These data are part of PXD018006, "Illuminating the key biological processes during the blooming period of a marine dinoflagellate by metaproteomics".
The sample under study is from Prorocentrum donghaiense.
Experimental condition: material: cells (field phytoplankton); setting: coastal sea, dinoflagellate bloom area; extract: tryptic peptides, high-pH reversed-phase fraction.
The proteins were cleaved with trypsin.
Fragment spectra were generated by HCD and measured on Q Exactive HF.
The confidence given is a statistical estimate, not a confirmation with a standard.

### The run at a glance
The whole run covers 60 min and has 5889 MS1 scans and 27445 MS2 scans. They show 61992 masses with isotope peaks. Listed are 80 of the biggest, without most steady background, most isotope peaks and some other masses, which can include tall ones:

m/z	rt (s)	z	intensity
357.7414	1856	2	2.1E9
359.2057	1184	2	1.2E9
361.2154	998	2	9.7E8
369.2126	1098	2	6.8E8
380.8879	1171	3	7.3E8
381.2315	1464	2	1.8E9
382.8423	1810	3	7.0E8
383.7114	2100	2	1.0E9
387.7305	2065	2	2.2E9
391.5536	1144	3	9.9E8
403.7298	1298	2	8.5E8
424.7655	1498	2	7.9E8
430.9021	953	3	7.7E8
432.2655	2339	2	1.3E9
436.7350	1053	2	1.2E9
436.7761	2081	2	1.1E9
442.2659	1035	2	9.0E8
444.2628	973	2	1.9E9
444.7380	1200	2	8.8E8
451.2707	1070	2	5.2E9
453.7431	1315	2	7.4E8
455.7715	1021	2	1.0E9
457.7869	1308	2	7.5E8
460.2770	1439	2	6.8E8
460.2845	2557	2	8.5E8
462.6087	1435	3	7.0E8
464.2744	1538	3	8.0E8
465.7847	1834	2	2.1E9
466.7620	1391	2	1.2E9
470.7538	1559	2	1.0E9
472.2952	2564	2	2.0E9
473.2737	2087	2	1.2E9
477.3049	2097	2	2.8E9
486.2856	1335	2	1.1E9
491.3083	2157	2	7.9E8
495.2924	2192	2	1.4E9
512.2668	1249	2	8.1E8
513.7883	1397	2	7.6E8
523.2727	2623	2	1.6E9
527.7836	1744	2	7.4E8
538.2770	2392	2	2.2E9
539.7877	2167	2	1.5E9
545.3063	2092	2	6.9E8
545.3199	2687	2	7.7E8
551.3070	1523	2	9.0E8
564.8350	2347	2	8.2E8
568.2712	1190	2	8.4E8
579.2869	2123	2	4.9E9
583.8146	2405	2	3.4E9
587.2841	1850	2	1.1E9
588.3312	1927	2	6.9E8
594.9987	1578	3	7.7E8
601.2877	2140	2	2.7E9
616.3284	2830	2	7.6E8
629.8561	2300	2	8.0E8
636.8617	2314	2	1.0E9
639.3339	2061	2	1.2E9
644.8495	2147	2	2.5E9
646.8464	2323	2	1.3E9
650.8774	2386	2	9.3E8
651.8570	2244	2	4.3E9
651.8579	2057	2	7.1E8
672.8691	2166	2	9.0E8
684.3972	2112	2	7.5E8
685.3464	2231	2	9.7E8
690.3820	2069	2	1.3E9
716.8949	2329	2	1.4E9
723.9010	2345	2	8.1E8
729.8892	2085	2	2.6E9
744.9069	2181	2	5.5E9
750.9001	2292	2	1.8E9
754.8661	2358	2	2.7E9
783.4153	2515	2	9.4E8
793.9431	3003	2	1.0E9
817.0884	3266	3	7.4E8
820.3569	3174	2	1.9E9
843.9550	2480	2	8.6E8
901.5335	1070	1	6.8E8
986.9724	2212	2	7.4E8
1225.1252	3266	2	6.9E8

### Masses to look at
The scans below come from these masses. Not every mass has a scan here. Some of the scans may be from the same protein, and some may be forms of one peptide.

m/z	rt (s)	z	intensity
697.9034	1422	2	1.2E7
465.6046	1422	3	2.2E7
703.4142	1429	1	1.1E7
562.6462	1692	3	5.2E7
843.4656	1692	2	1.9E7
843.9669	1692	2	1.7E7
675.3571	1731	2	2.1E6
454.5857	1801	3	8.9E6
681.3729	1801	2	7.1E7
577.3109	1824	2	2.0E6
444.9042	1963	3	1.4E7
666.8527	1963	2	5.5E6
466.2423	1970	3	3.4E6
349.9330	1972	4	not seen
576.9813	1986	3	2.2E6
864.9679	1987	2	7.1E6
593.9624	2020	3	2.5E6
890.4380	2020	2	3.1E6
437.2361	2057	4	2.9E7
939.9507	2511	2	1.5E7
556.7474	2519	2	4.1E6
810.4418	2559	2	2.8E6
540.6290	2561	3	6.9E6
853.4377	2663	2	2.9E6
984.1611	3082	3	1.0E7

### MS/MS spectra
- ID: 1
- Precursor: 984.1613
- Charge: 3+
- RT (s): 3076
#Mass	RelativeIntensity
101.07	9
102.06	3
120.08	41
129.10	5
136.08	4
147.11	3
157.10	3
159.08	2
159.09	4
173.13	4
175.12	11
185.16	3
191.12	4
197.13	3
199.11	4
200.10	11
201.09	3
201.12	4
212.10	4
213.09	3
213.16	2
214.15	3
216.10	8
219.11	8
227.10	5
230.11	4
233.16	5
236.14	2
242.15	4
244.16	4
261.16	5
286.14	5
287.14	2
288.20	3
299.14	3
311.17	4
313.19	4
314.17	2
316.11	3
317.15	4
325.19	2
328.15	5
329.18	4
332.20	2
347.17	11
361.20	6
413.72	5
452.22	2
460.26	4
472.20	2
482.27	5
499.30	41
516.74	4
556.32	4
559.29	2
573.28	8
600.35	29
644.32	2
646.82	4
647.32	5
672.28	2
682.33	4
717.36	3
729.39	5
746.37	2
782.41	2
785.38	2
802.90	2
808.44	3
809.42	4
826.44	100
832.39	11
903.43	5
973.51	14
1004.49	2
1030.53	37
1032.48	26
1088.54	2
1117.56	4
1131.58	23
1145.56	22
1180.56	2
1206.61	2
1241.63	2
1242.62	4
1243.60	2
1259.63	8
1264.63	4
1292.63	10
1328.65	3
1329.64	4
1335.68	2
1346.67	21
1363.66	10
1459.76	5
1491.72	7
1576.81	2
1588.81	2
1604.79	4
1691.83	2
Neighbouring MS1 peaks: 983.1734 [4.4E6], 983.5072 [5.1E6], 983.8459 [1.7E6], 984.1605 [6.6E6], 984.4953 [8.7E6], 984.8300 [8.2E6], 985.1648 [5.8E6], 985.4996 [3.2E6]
Annotated peaks:
175.12 → y1
288.20 → y2
499.30 → y4
600.35 → y5
729.39 → y6
826.44 → y7
413.72 → y7++
973.51 → y8
1030.53 → y9
1131.58 → y10
1259.63 → y11
1346.67 → y12
1459.76 → y13
1117.56 → y20++
717.36 → b7
832.39 → b8
903.43 → b9
452.22 → b9++
1032.48 → b10
516.74 → b10++
1145.56 → b11
573.28 → b11++
1292.63 → b12
646.82 → b12++
1363.66 → b13
682.33 → b13++
1491.72 → b14
746.37 → b14++
802.90 → b15++
1691.83 → b16
482.27 → y4-NH3
808.44 → y7-H2O
1241.63 → y11-H2O
1242.62 → y11-NH3
1328.65 → y12-H2O
1329.64 → y12-NH3
1264.63 → a12
159.08 → internal-SA
173.13 → internal-LS-CO
191.12 → internal-FA-CO
199.11 → internal-TP
200.10 → internal-AQ
201.09 → internal-AE
201.12 → internal-LS
212.10 → internal-PN
214.15 → internal-QL-CO
216.10 → internal-SQ
219.11 → internal-FA
227.10 → internal-PE
230.11 → internal-QT
233.16 → internal-LF-CO
242.15 → internal-QL
261.16 → internal-LF
299.14 → internal-SQT-H2O
311.17 → internal-QLS-H2O
313.19 → internal-AQL
314.17 → internal-AEL
316.11 → internal-DAE
317.15 → internal-SQT
325.19 → internal-PNL
328.15 → internal-PET
329.18 → internal-QLS
332.20 → internal-LFA
347.17 → internal-FAQ
460.26 → internal-LFAQ
101.07 → Imm-Q
102.06 → Imm-E
120.08 → Imm-F
647.32 → b12++ iso1
Peptide: GFR[Methyl]PSSADAELFAQLSQTGFPETPNLR
Confidence: very low
Not ruled out: GFRPSSAD[Methyl]AELFAQLSQTGFPETPNLR - very low

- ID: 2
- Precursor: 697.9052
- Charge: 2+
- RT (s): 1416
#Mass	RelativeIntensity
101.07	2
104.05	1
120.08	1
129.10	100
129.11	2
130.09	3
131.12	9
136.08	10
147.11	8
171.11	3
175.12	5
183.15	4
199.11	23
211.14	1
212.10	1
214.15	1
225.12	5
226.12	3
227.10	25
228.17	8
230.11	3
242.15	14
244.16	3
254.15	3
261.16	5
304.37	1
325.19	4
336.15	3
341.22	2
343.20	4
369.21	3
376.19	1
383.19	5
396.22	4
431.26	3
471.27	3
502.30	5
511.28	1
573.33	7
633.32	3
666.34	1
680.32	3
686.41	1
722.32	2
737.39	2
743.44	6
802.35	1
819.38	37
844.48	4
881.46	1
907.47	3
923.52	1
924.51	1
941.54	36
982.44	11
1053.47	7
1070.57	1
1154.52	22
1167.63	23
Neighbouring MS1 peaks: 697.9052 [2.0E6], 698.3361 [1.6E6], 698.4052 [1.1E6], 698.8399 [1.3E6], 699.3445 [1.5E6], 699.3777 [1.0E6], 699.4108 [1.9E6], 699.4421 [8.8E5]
Annotated peaks:
147.11 → y1
261.16 → y2
431.26 → y4
502.30 → y5
573.33 → y6
686.41 → y7
743.44 → y8
844.48 → y9
941.54 → y10
471.27 → y10++
1070.57 → y11
1167.63 → y12
228.17 → b2
511.28 → b11++
129.10 → y1-H2O
130.09 → y1-NH3
923.52 → y10-H2O
924.51 → y10-NH3
211.14 → b2-NH3
242.15 → internal-GLA
343.20 → internal-TGLA
369.21 → internal-PTGL
Peptide: VKPEPTGLAAGLNK
Confidence: very high
Not ruled out: none close

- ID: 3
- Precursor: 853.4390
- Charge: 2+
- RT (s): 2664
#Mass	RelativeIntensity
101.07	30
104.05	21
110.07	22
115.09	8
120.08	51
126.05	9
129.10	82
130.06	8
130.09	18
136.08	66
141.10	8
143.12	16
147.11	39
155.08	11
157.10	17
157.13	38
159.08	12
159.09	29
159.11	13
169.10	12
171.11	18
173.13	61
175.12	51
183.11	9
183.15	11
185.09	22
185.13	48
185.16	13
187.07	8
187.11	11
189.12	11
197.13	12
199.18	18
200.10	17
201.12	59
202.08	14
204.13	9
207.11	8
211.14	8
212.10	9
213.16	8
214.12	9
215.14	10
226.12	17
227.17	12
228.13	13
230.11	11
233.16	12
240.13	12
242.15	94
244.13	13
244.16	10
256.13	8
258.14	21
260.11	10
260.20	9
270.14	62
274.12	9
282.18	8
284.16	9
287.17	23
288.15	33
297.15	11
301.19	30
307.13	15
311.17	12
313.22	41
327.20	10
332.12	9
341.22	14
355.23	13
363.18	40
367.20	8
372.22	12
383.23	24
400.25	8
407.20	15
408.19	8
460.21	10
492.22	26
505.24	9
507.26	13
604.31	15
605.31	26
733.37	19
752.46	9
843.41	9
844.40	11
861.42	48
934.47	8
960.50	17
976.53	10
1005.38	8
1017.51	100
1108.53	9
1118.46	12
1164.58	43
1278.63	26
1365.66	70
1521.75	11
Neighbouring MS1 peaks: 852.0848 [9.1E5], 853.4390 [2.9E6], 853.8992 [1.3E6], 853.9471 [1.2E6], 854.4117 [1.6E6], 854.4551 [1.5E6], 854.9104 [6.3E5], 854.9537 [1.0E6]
Annotated peaks:
175.12 → y1
363.18 → y3
492.22 → y4
605.31 → y5
733.37 → y6
861.42 → y7
1017.51 → y9
1164.58 → y10
1278.63 → y11
1365.66 → y12
1521.75 → y14
185.13 → b2
242.15 → b3
341.22 → b4
843.41 → y7-H2O
844.40 → y7-NH3
157.13 → a2
313.22 → a4
226.12 → internal-GVS-H2O
244.13 → internal-GVS
101.07 → Imm-Q
104.05 → Imm-M
120.08 → Imm-F
Peptide: ALGVSNFGVQQLEGMR
Confidence: very high
Not ruled out: none close

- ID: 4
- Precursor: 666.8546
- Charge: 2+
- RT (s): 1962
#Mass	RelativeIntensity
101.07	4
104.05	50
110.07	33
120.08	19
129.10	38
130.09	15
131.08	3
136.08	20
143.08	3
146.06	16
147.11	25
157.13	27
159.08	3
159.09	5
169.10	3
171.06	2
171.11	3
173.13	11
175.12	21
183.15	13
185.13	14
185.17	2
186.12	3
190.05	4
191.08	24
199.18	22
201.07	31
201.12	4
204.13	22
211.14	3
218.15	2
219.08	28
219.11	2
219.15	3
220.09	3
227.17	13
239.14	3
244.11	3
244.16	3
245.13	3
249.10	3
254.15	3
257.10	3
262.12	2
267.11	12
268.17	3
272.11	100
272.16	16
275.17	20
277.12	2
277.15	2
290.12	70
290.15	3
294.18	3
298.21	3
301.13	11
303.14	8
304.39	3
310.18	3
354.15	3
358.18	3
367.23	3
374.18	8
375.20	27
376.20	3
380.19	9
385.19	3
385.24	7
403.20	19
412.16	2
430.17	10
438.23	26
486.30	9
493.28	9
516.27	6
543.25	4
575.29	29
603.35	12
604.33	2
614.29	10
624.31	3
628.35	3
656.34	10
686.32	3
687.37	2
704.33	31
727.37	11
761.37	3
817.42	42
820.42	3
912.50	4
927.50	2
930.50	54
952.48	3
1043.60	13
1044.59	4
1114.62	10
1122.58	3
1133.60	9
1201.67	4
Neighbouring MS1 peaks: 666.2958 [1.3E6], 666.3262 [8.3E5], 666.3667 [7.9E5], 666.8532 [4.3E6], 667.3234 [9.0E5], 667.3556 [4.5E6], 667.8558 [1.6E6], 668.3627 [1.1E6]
Annotated peaks:
147.11 → y1
204.13 → y2
275.17 → y3
438.23 → y4
575.29 → y5
704.33 → y6
817.42 → y7
930.50 → y8
1043.60 → y9
1114.62 → y10
1201.67 → y11
219.08 → b2
290.12 → b3
403.20 → b4
129.10 → y1-H2O
130.09 → y1-NH3
186.12 → y2-H2O
686.32 → y6-H2O
912.50 → y8-H2O
201.07 → b2-H2O
272.11 → b3-H2O
385.19 → b4-H2O
191.08 → a2
262.12 → a3
375.20 → a4
131.08 → internal-SA-CO
157.13 → internal-AI-CO
159.08 → internal-SA
185.13 → internal-AI
199.18 → internal-IL-CO
227.17 → internal-IL
249.10 → internal-EH-H2O
267.11 → internal-EH
298.21 → internal-AIL
301.13 → internal-HY
380.19 → internal-IEH
385.24 → internal-SAIL
412.16 → internal-EHY-H2O
430.17 → internal-EHY
493.28 → internal-LIEH
543.25 → internal-IEHY
104.05 → Imm-M
110.07 → Imm-H
136.08 → Imm-Y
220.09 → b2 iso1
Peptide: MSAILIEHYAGK
Confidence: very high
Not ruled out: none close

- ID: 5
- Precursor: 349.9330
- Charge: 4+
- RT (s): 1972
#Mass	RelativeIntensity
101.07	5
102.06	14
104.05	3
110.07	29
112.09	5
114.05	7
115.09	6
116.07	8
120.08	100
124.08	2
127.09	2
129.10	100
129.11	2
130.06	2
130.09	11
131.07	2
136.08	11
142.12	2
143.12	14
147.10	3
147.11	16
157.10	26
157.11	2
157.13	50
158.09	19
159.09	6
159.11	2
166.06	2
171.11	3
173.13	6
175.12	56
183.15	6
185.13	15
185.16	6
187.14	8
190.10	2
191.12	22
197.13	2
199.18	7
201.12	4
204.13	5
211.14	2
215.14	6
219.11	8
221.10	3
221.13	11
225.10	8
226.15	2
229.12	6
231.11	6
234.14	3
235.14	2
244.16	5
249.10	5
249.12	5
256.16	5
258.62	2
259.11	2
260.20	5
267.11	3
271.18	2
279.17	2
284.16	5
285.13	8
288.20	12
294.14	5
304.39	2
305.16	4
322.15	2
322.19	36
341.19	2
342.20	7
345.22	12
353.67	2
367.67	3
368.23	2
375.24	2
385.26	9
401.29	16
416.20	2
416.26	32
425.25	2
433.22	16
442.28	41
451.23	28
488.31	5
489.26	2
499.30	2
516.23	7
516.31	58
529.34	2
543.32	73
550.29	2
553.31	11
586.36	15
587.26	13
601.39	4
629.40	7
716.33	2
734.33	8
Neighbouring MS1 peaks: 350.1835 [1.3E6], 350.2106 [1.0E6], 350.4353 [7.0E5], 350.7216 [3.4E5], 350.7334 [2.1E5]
Annotated peaks:
175.12 → y1
322.19 → y2
451.23 → y3
550.29 → y4
225.10 → b2
516.23 → b5
258.62 → b5++
587.26 → b6
294.14 → b6++
734.33 → b7
367.67 → b7++
158.09 → y1-NH3
305.16 → y2-NH3
433.22 → y3-H2O
285.13 → b6-H2O++
716.33 → b7-H2O
342.20 → internal-LVE
489.26 → internal-FLVE
102.06 → Imm-E
110.07 → Imm-H
112.09 → Imm-R-NH3
120.08 → Imm-F
129.11 → Imm-R
Peptide: SHGPHAFLVEFR
Confidence: very high
Not ruled out: none close

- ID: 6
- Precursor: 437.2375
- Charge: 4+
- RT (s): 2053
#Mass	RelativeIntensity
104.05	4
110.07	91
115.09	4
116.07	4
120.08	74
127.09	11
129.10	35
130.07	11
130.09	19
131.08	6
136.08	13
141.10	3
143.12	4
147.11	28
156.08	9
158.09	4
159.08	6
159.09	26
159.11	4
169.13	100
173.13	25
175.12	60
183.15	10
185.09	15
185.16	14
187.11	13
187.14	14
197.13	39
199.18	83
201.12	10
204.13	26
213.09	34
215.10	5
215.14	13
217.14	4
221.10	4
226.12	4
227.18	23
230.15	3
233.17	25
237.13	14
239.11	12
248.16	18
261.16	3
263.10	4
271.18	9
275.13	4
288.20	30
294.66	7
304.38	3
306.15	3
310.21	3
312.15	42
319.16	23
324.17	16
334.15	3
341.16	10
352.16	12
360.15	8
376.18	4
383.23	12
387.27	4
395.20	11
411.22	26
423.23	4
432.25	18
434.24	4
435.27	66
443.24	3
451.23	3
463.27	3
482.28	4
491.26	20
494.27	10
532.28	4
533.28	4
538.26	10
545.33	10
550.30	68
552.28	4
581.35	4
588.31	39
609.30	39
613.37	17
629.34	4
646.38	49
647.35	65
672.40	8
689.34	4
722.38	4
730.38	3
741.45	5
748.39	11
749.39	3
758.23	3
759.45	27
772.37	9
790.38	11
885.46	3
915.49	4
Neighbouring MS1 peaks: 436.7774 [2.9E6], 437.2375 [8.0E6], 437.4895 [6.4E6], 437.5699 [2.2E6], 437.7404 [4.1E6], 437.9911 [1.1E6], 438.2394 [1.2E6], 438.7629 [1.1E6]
Annotated peaks:
175.12 → y1
288.20 → y2
435.27 → y3
550.30 → y4
647.35 → y5
197.13 → b2
312.15 → b3
411.22 → b4
748.39 → b7
885.46 → b8
158.09 → y1-NH3
271.18 → y2-NH3
533.28 → y4-NH3
629.34 → y5-H2O
491.26 → y8-NH3++
730.38 → b7-H2O
169.13 → a2
383.23 → a4
173.13 → internal-VT-CO
185.09 → internal-PD-CO
187.11 → internal-VD-CO
187.14 → internal-TL-CO
201.12 → internal-VT
213.09 → internal-PD
215.10 → internal-VD
215.14 → internal-TL
221.10 → internal-TH-H2O
233.17 → internal-FI-CO
239.11 → internal-TH
261.16 → internal-FI
263.10 → internal-DF
275.13 → internal-HH
360.15 → internal-PDF
110.07 → Imm-H
120.08 → Imm-F
Peptide: PVDVVTHHTLPDFIR
Confidence: very high
Not ruled out: none close

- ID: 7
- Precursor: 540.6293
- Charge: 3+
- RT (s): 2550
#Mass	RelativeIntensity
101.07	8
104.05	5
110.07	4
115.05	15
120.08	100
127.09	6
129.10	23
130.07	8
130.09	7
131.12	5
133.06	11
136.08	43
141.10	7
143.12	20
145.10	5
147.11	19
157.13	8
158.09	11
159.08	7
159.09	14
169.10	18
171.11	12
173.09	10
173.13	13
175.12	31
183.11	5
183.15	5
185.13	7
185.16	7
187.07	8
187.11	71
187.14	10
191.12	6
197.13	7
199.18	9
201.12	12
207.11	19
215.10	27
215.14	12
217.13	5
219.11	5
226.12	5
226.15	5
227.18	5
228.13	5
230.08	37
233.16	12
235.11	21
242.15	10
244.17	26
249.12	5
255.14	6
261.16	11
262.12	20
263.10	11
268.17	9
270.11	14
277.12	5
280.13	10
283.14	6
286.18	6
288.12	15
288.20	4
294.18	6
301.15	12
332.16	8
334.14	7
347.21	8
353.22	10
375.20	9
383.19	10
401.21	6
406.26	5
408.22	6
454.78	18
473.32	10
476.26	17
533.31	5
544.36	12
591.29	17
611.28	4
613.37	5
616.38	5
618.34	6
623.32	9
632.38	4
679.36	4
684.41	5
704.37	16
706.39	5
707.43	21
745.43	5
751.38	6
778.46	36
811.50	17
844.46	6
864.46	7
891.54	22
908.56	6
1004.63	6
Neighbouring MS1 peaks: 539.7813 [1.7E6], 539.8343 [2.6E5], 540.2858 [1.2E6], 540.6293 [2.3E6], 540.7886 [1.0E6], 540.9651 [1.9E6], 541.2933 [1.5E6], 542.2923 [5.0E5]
Annotated peaks:
175.12 → y1
473.32 → y4
544.36 → y5
778.46 → y7
891.54 → y8
1004.63 → y9
115.05 → b2
230.08 → b3
158.09 → y1-NH3
136.08 → Imm-Y
Peptide: GGDVDATLLAYAGLKR
Confidence: very high
Not ruled out: none close

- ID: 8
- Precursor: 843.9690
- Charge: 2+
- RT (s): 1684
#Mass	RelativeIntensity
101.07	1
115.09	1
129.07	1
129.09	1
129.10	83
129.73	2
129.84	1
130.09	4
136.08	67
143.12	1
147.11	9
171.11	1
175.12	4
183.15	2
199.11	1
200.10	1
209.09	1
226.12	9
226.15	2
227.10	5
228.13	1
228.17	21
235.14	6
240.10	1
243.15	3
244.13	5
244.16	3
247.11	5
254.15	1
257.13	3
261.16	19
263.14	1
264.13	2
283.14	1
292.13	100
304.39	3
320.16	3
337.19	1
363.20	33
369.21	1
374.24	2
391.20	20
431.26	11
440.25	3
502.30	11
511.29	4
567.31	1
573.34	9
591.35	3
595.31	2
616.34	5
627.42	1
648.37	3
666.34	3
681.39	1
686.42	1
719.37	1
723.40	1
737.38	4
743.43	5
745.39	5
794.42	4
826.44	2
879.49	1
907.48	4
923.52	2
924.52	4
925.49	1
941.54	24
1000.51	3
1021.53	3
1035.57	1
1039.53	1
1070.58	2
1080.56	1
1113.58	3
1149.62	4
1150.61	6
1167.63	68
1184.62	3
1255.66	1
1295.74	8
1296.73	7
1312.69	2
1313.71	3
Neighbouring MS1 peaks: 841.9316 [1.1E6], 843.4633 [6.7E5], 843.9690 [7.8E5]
Annotated peaks:
147.11 → y1
261.16 → y2
374.24 → y3
431.26 → y4
502.30 → y5
573.34 → y6
686.42 → y7
743.43 → y8
941.54 → y10
1070.58 → y11
1167.63 → y12
1295.74 → y13
648.37 → y13++
129.07 → b2
292.13 → b3
391.20 → b4
616.34 → b6
745.39 → b7
1000.51 → b10
1113.58 → b11
1184.62 → b12
1255.66 → b13
1312.69 → b14
129.10 → y1-H2O
130.09 → y1-NH3
243.15 → y2-H2O
244.13 → y2-NH3
923.52 → y10-H2O
924.52 → y10-NH3
1149.62 → y12-H2O
1150.61 → y12-NH3
101.07 → a2
264.13 → a3
363.20 → a4
143.12 → internal-GL-CO
171.11 → internal-GL
199.11 → internal-PT
200.10 → internal-AAG
209.09 → internal-PE-H2O
226.15 → internal-KP
227.10 → internal-PE
228.13 → internal-LN
228.17 → internal-VK
235.14 → internal-YV-CO
263.14 → internal-YV
320.16 → internal-GYV
369.21 → internal-PTGL
440.25 → internal-PTGLA
511.29 → internal-PTGLAA
595.31 → internal-PEPTGL
136.08 → Imm-Y
Peptide: AGYVKPEPTGLAAGLNK picked at isotope +1
Confidence: very high
Not ruled out: none close

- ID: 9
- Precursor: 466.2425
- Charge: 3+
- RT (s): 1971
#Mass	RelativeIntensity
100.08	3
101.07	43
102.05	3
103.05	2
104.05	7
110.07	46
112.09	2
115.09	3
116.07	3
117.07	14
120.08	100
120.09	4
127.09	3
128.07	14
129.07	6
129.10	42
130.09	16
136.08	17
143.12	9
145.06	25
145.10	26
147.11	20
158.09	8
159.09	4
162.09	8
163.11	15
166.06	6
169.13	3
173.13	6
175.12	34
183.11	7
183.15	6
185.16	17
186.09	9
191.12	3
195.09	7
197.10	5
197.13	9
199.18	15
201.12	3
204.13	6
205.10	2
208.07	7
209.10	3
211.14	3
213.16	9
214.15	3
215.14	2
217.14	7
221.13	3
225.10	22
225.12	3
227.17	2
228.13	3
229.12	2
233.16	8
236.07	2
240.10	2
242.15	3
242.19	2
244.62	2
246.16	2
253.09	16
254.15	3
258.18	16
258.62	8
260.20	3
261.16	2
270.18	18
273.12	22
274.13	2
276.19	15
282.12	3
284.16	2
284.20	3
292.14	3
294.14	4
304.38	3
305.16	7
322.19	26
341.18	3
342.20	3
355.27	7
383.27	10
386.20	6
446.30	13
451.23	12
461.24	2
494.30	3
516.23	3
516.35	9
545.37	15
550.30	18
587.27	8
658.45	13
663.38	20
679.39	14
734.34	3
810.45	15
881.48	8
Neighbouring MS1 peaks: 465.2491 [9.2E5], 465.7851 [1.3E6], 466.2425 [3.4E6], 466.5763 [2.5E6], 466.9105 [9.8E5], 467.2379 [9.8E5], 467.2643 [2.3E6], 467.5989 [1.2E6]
Same neutral mass as scan 5, at another charge and at about the same time. Shared peaks include scan 5's b5++, b6, b6++, b7, y1, y2, y3 and y4.
Annotated peaks:
175.12 → y1
322.19 → y2
451.23 → y3
550.30 → y4
663.38 → y5
810.45 → y6
881.48 → y7
225.10 → b2
282.12 → b3
516.23 → b5
258.62 → b5++
587.27 → b6
294.14 → b6++
734.34 → b7
158.09 → y1-NH3
305.16 → y2-NH3
197.10 → a2
292.14 → internal-HGP
342.20 → internal-LVE
102.05 → Imm-E
110.07 → Imm-H
112.09 → Imm-R-NH3
120.08 → Imm-F
Peptide: SHGPHAFLVEFR
Confidence: very high
Not ruled out: none close

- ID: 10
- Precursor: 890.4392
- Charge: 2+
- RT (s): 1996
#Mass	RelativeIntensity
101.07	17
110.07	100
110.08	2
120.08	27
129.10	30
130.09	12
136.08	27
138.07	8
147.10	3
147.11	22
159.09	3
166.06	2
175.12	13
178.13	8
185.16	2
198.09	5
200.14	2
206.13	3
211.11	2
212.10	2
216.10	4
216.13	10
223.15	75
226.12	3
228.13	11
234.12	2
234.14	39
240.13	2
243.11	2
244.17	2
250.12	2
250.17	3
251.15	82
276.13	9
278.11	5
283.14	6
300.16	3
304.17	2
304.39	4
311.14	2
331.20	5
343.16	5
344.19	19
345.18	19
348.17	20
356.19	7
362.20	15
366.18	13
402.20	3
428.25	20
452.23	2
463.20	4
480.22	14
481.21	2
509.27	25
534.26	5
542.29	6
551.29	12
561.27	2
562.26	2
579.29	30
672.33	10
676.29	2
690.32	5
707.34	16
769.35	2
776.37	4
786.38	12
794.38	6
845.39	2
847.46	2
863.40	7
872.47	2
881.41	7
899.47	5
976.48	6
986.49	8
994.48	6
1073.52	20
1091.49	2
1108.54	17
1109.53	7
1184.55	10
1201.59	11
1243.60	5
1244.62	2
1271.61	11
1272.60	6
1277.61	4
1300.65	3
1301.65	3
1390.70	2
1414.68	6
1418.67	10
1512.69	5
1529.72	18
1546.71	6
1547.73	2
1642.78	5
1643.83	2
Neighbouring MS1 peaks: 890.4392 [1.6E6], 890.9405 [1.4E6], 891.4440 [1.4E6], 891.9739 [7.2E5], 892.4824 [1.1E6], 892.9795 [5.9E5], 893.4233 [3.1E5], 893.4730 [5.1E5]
Annotated peaks:
147.11 → y1
234.14 → y2
362.20 → y3
509.27 → y4
672.33 → y5
786.38 → y6
899.47 → y7
986.49 → y8
1073.52 → y9
1201.59 → y10
1300.65 → y11
1414.68 → y12
1529.72 → y13
1642.78 → y14
251.15 → b2
366.18 → b3
480.22 → b4
579.29 → b5
707.34 → b6
794.38 → b7
881.41 → b8
994.48 → b9
1108.54 → b10
1271.61 → b11
1418.67 → b12
1546.71 → b13
129.10 → y1-H2O
130.09 → y1-NH3
216.13 → y2-H2O
344.19 → y3-H2O
345.18 → y3-NH3
769.35 → y6-NH3
1184.55 → y10-NH3
1512.69 → y13-NH3
348.17 → b3-H2O
463.20 → b4-NH3
561.27 → b5-H2O
562.26 → b5-NH3
690.32 → b6-NH3
776.37 → b7-H2O
863.40 → b8-H2O
976.48 → b9-H2O
1091.49 → b10-NH3
223.15 → a2
452.23 → a4
551.29 → a5
1243.60 → a11
198.09 → internal-QS-H2O
200.14 → internal-VQ-CO
216.10 → internal-QS
228.13 → internal-VQ
250.12 → internal-NY-CO
276.13 → internal-FQ
278.11 → internal-NY
283.14 → internal-YF-CO
311.14 → internal-YF
343.16 → internal-LDN
402.20 → internal-VQSS
101.07 → Imm-Q
110.07 → Imm-H
120.08 → Imm-F
136.08 → Imm-Y
1301.65 → y11 iso1
Peptide: HLDNVQSSLNYFQSK
Confidence: very high
Not ruled out: none close

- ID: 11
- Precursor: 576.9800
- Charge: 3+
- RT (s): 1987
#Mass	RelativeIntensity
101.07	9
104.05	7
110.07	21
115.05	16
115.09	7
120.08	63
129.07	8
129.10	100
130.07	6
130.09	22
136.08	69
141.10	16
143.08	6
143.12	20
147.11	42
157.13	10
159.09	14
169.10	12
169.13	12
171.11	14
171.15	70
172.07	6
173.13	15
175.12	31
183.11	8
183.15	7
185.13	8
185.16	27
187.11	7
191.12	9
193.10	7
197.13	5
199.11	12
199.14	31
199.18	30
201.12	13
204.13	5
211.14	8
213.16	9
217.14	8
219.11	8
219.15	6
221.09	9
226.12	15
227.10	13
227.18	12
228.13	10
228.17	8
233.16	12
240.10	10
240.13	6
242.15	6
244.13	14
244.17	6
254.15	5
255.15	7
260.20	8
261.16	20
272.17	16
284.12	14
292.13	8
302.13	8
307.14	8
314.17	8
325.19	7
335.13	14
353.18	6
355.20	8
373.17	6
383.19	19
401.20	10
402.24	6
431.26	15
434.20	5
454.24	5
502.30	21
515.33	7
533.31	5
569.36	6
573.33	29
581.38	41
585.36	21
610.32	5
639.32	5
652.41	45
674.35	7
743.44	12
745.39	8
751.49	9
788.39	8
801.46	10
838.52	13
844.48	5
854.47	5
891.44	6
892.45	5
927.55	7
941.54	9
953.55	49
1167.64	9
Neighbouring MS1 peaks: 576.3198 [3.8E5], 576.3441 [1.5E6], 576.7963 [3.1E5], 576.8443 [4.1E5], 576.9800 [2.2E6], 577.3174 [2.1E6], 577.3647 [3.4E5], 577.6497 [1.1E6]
Compared with scan 2, the neutral mass is about 334.12 Da heavier. Shared peaks include that scan's y2, y4, y5, y6, y8, y9, y10 and y12.
Annotated peaks:
147.11 → y1
261.16 → y2
431.26 → y4
502.30 → y5
573.33 → y6
743.44 → y8
844.48 → y9
941.54 → y10
1167.64 → y12
115.05 → b1
172.07 → b2
335.13 → b3
434.20 → b4
788.39 → b7
129.10 → y1-H2O
130.09 → y1-NH3
244.13 → y2-NH3
307.14 → a3
242.15 → internal-GLA
355.20 → internal-KPE
136.08 → Imm-Y
Peptide: [Carbamyl]-AGYVKPEPTGLAAGLNK
Confidence: high
Not ruled out: none close

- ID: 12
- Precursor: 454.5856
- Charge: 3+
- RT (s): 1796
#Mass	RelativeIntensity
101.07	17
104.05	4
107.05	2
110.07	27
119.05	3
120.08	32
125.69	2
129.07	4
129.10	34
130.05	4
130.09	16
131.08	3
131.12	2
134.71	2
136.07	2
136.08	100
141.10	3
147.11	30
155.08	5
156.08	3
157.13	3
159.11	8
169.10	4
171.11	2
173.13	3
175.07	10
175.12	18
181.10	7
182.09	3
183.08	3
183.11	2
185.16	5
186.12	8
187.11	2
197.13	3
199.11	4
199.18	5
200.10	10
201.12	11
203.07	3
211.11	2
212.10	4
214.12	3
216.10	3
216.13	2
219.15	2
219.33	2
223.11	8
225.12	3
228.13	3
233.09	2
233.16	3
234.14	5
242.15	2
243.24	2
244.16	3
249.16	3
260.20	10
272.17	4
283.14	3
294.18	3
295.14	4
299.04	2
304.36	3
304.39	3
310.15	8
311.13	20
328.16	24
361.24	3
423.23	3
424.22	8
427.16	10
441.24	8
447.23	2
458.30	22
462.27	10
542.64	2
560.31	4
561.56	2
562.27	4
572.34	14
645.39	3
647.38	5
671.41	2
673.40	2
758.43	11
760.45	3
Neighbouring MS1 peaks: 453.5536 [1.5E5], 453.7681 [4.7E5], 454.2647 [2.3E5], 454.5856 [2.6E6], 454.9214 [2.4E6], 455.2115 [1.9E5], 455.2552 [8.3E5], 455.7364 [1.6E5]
Annotated peaks:
147.11 → y1
260.20 → y2
361.24 → y3
458.30 → y4
572.34 → y5
671.41 → y6
758.43 → y7
200.10 → b2
328.16 → b3
441.24 → b4
129.10 → y1-H2O
130.09 → y1-NH3
182.09 → b2-H2O
183.08 → b2-NH3
310.15 → b3-H2O
311.13 → b3-NH3
423.23 → b4-H2O
424.22 → b4-NH3
101.07 → a1
159.11 → internal-SV-CO
169.10 → internal-SV-H2O
171.11 → internal-PT-CO
181.10 → internal-PT-H2O
186.12 → internal-VN-CO
187.11 → internal-SV
199.11 → internal-PT
212.10 → internal-NP
214.12 → internal-VN
242.15 → internal-QI
136.08 → Imm-Y
Peptide: QAQIYSVNPTLK
Confidence: very high
Not ruled out: none close

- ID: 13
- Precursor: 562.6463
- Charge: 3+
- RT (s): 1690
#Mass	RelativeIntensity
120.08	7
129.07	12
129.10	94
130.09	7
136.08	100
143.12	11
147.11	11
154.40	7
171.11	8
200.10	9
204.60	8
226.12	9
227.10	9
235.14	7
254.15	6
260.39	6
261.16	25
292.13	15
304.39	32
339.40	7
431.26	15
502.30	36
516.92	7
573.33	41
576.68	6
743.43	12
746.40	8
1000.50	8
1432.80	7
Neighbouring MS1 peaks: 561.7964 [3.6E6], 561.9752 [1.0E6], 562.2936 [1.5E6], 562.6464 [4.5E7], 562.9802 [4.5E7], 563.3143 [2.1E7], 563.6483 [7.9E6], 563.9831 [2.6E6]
Compared with scan 11, the neutral mass is about 43.00 Da lighter. Recurring here: scan 11's y1, y2, y4, y5, y6 and y8. Moved by the same mass: scan 11's b2 to 129.07, b3 to 292.13.
Annotated peaks:
147.11 → y1
261.16 → y2
431.26 → y4
502.30 → y5
573.33 → y6
743.43 → y8
129.07 → b2
292.13 → b3
1000.50 → b10
129.10 → y1-H2O
130.09 → y1-NH3
143.12 → internal-GL-CO
171.11 → internal-GL
200.10 → internal-AAG
227.10 → internal-PE
136.08 → Imm-Y
Peptide: AGYVKPEPTGLAAGLNK
Confidence: very high
Not ruled out: none close

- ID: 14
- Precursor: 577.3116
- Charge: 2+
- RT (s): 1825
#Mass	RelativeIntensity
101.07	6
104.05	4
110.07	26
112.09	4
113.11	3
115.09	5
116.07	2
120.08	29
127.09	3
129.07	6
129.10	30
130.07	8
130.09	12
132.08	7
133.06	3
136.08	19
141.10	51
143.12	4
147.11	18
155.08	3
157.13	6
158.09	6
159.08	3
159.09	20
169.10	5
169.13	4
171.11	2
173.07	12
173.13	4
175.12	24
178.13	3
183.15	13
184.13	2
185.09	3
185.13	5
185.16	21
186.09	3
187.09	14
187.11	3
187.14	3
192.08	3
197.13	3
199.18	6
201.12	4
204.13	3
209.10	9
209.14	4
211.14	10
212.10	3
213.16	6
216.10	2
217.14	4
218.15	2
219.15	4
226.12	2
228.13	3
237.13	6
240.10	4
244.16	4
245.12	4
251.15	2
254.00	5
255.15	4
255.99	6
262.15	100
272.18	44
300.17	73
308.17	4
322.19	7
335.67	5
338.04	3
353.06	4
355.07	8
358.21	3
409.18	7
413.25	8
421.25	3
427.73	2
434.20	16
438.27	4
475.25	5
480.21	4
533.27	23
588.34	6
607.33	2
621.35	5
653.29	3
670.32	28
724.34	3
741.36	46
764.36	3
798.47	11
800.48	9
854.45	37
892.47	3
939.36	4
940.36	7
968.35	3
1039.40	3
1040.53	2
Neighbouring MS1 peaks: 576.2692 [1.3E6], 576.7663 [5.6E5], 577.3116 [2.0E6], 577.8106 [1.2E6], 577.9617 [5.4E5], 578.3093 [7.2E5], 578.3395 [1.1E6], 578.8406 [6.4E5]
Annotated peaks:
175.12 → y1
262.15 → y2
434.20 → y4
533.27 → y5
670.32 → y6
335.67 → y6++
741.36 → y7
854.45 → y8
427.73 → y8++
1040.53 → y9
300.17 → b2
413.25 → b3
621.35 → b5
158.09 → y1-NH3
245.12 → y2-NH3
724.34 → y7-NH3
272.18 → a2
157.13 → internal-IA-CO
185.13 → internal-IA
209.10 → internal-AH
209.14 → internal-HV-CO
237.13 → internal-HV
308.17 → internal-AHV
322.19 → internal-IAH
409.18 → internal-HVGD
421.25 → internal-IAHV
110.07 → Imm-H
112.09 → Imm-R-NH3
159.09 → Imm-W
Peptide: LWIAHVGDSR
Confidence: very high
Not ruled out: none close

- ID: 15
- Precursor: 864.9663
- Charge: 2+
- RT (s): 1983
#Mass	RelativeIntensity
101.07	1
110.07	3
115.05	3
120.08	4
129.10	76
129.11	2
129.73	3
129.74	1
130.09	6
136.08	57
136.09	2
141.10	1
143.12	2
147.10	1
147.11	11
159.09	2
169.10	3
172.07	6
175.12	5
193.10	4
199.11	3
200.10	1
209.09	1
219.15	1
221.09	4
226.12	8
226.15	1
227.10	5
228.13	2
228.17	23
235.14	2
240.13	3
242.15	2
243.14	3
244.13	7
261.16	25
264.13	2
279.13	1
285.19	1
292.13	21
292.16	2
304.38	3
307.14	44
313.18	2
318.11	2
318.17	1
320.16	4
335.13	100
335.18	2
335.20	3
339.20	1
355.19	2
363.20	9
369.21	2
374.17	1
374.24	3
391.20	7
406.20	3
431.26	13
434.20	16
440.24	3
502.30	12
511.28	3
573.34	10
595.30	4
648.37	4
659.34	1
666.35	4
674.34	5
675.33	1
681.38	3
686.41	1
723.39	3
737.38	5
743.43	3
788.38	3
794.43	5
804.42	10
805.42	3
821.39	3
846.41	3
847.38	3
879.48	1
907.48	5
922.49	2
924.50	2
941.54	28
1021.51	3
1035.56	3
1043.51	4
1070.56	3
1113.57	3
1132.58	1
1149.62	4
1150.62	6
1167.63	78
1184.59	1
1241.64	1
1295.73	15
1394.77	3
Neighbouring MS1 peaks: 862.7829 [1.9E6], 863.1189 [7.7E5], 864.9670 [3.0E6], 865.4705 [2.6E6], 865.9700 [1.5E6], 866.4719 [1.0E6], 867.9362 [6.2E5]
The same neutral mass as scan 11, in a different charge state and at about the same time. Shared peaks include scan 11's b7, y1, y2, y4, y5, y6, y10 and y12.
Annotated peaks:
147.11 → y1
261.16 → y2
374.24 → y3
431.26 → y4
502.30 → y5
573.34 → y6
686.41 → y7
941.54 → y10
1167.63 → y12
1295.73 → y13
648.37 → y13++
115.05 → b1
172.07 → b2
335.13 → b3
434.20 → b4
788.38 → b7
1043.51 → b10
129.10 → y1-H2O
130.09 → y1-NH3
243.14 → y2-H2O
244.13 → y2-NH3
924.50 → y10-NH3
1149.62 → y12-H2O
1150.62 → y12-NH3
307.14 → a3
193.10 → internal-GY-CO
199.11 → internal-PT
200.10 → internal-AAG
209.09 → internal-PE-H2O
221.09 → internal-GY
226.15 → internal-KP
227.10 → internal-PE
228.13 → internal-LN
228.17 → internal-VK
242.15 → internal-GLA
320.16 → internal-GYV
369.21 → internal-PTGL
136.08 → Imm-Y
Peptide: [Carbamyl]-AGYVKPEPTGLAAGLNK
Confidence: high
Not ruled out: none close

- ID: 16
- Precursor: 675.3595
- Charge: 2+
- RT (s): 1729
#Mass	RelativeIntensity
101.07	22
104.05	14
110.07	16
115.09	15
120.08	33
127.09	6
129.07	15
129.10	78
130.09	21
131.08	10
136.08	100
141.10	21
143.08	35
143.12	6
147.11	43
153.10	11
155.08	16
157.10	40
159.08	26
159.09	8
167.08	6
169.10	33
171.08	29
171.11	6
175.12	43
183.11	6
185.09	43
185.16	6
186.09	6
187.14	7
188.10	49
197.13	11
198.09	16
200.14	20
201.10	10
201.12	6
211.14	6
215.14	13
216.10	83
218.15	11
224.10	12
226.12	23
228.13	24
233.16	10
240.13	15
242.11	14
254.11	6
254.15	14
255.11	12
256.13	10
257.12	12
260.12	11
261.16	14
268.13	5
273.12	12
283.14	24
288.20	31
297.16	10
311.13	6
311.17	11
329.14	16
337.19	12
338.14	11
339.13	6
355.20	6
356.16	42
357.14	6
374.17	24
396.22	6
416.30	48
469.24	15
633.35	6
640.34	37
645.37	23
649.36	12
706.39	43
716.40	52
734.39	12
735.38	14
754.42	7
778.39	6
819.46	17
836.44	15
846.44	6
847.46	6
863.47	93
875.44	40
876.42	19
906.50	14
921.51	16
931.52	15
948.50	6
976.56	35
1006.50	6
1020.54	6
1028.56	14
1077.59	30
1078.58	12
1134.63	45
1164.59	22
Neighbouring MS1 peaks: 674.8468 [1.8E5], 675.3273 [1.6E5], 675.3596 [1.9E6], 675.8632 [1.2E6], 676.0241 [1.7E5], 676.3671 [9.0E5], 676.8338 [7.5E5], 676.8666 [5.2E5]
Annotated peaks:
147.11 → y1
416.30 → y3
645.37 → y5
716.40 → y6
863.47 → y7
976.56 → y8
1134.63 → y10
216.10 → b2
273.12 → b3
374.17 → b4
129.10 → y1-H2O
130.09 → y1-NH3
846.44 → y7-NH3
198.09 → b2-H2O
255.11 → b3-H2O
356.16 → b4-H2O
357.14 → b4-NH3
469.24 → b5-H2O
188.10 → a2
242.11 → internal-TGT-H2O
260.12 → internal-TGT
120.08 → Imm-F
Peptide: NTGTLFANDLRK
Confidence: very high
Not ruled out: none close

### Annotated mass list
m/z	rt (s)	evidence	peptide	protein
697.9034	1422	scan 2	VKPEPTGLAAGLNK	60S ribosomal protein L36 (A0ABN9XRC4)
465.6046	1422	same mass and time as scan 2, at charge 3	VKPEPTGLAAGLNK	60S ribosomal protein L36 (A0ABN9XRC4)
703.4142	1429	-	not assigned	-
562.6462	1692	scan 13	AGYVKPEPTGLAAGLNK	60S ribosomal protein L36 (A0ABN9XRC4)
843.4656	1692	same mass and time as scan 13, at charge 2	AGYVKPEPTGLAAGLNK	60S ribosomal protein L36 (A0ABN9XRC4)
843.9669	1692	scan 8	AGYVKPEPTGLAAGLNK picked at isotope +1	60S ribosomal protein L36 (A0ABN9XRC4)
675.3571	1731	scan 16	NTGTLFANDLRK	SAM-dependent MTase RsmB/NOP-type domain-containing protein (A0ABN9Q3M5)
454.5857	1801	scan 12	QAQIYSVNPTLK	hydroxymethylbilane synthase (A0ABN9RB04)
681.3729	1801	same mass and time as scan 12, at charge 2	QAQIYSVNPTLK	hydroxymethylbilane synthase (A0ABN9RB04)
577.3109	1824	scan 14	LWIAHVGDSR	PPM-type phosphatase domain-containing protein (A0ABN9Q3P3)
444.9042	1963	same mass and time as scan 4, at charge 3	MSAILIEHYAGK	threonine--tRNA ligase (A0ABN9WLU0)
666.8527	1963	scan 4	MSAILIEHYAGK	threonine--tRNA ligase (A0ABN9WLU0)
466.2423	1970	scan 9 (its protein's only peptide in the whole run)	SHGPHAFLVEFR	Acyl-coenzyme A oxidase (A0ABN9UH80) (rests on one peptide)
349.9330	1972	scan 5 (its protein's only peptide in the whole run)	SHGPHAFLVEFR	Acyl-coenzyme A oxidase (A0ABN9UH80) (rests on one peptide)
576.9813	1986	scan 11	[Carbamyl]-AGYVKPEPTGLAAGLNK	60S ribosomal protein L36 (A0ABN9XRC4)
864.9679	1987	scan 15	[Carbamyl]-AGYVKPEPTGLAAGLNK	60S ribosomal protein L36 (A0ABN9XRC4)
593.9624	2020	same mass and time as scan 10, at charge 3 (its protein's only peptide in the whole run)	HLDNVQSSLNYFQSK	Centrosomal protein of 162 kDa (A0ABN9VIM5) (rests on one peptide)
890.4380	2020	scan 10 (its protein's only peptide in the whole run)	HLDNVQSSLNYFQSK	Centrosomal protein of 162 kDa (A0ABN9VIM5) (rests on one peptide)
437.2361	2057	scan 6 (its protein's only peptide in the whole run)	PVDVVTHHTLPDFIR	Aconitase/3-isopropylmalate dehydratase large subunit alpha/beta/alpha domain-containing protein (A0ABN9TAE3) (rests on one peptide)
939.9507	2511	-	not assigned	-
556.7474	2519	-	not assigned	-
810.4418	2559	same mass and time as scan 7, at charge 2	GGDVDATLLAYAGLKR	hydroxymethylbilane synthase (A0ABN9RB04)
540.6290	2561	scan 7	GGDVDATLLAYAGLKR	hydroxymethylbilane synthase (A0ABN9RB04)
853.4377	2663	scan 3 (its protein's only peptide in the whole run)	ALGVSNFGVQQLEGMR	NADP-dependent oxidoreductase domain-containing protein (A0ABN9VYL6) (rests on one peptide)
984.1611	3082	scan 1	GFR[Methyl]PSSADAELFAQLSQTGFPETPNLR (only a guess)	threonine--tRNA ligase (A0ABN9WLU0), if the peptide is right

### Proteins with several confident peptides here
- Scans 2, 8, 11, 13 and 15: 2 peptides of 60S ribosomal protein L36 (PCOR1329_LOCUS79113, A0ABN9XRC4, Prorocentrum cordatum). These scans cover residues 282-298 of its 447 residues.
- Scans 7 and 12: 2 peptides of hydroxymethylbilane synthase (PCOR1329_LOCUS19190, A0ABN9RB04, Prorocentrum cordatum). These scans cover residues 266-277 and 294-309 of its 2833 residues.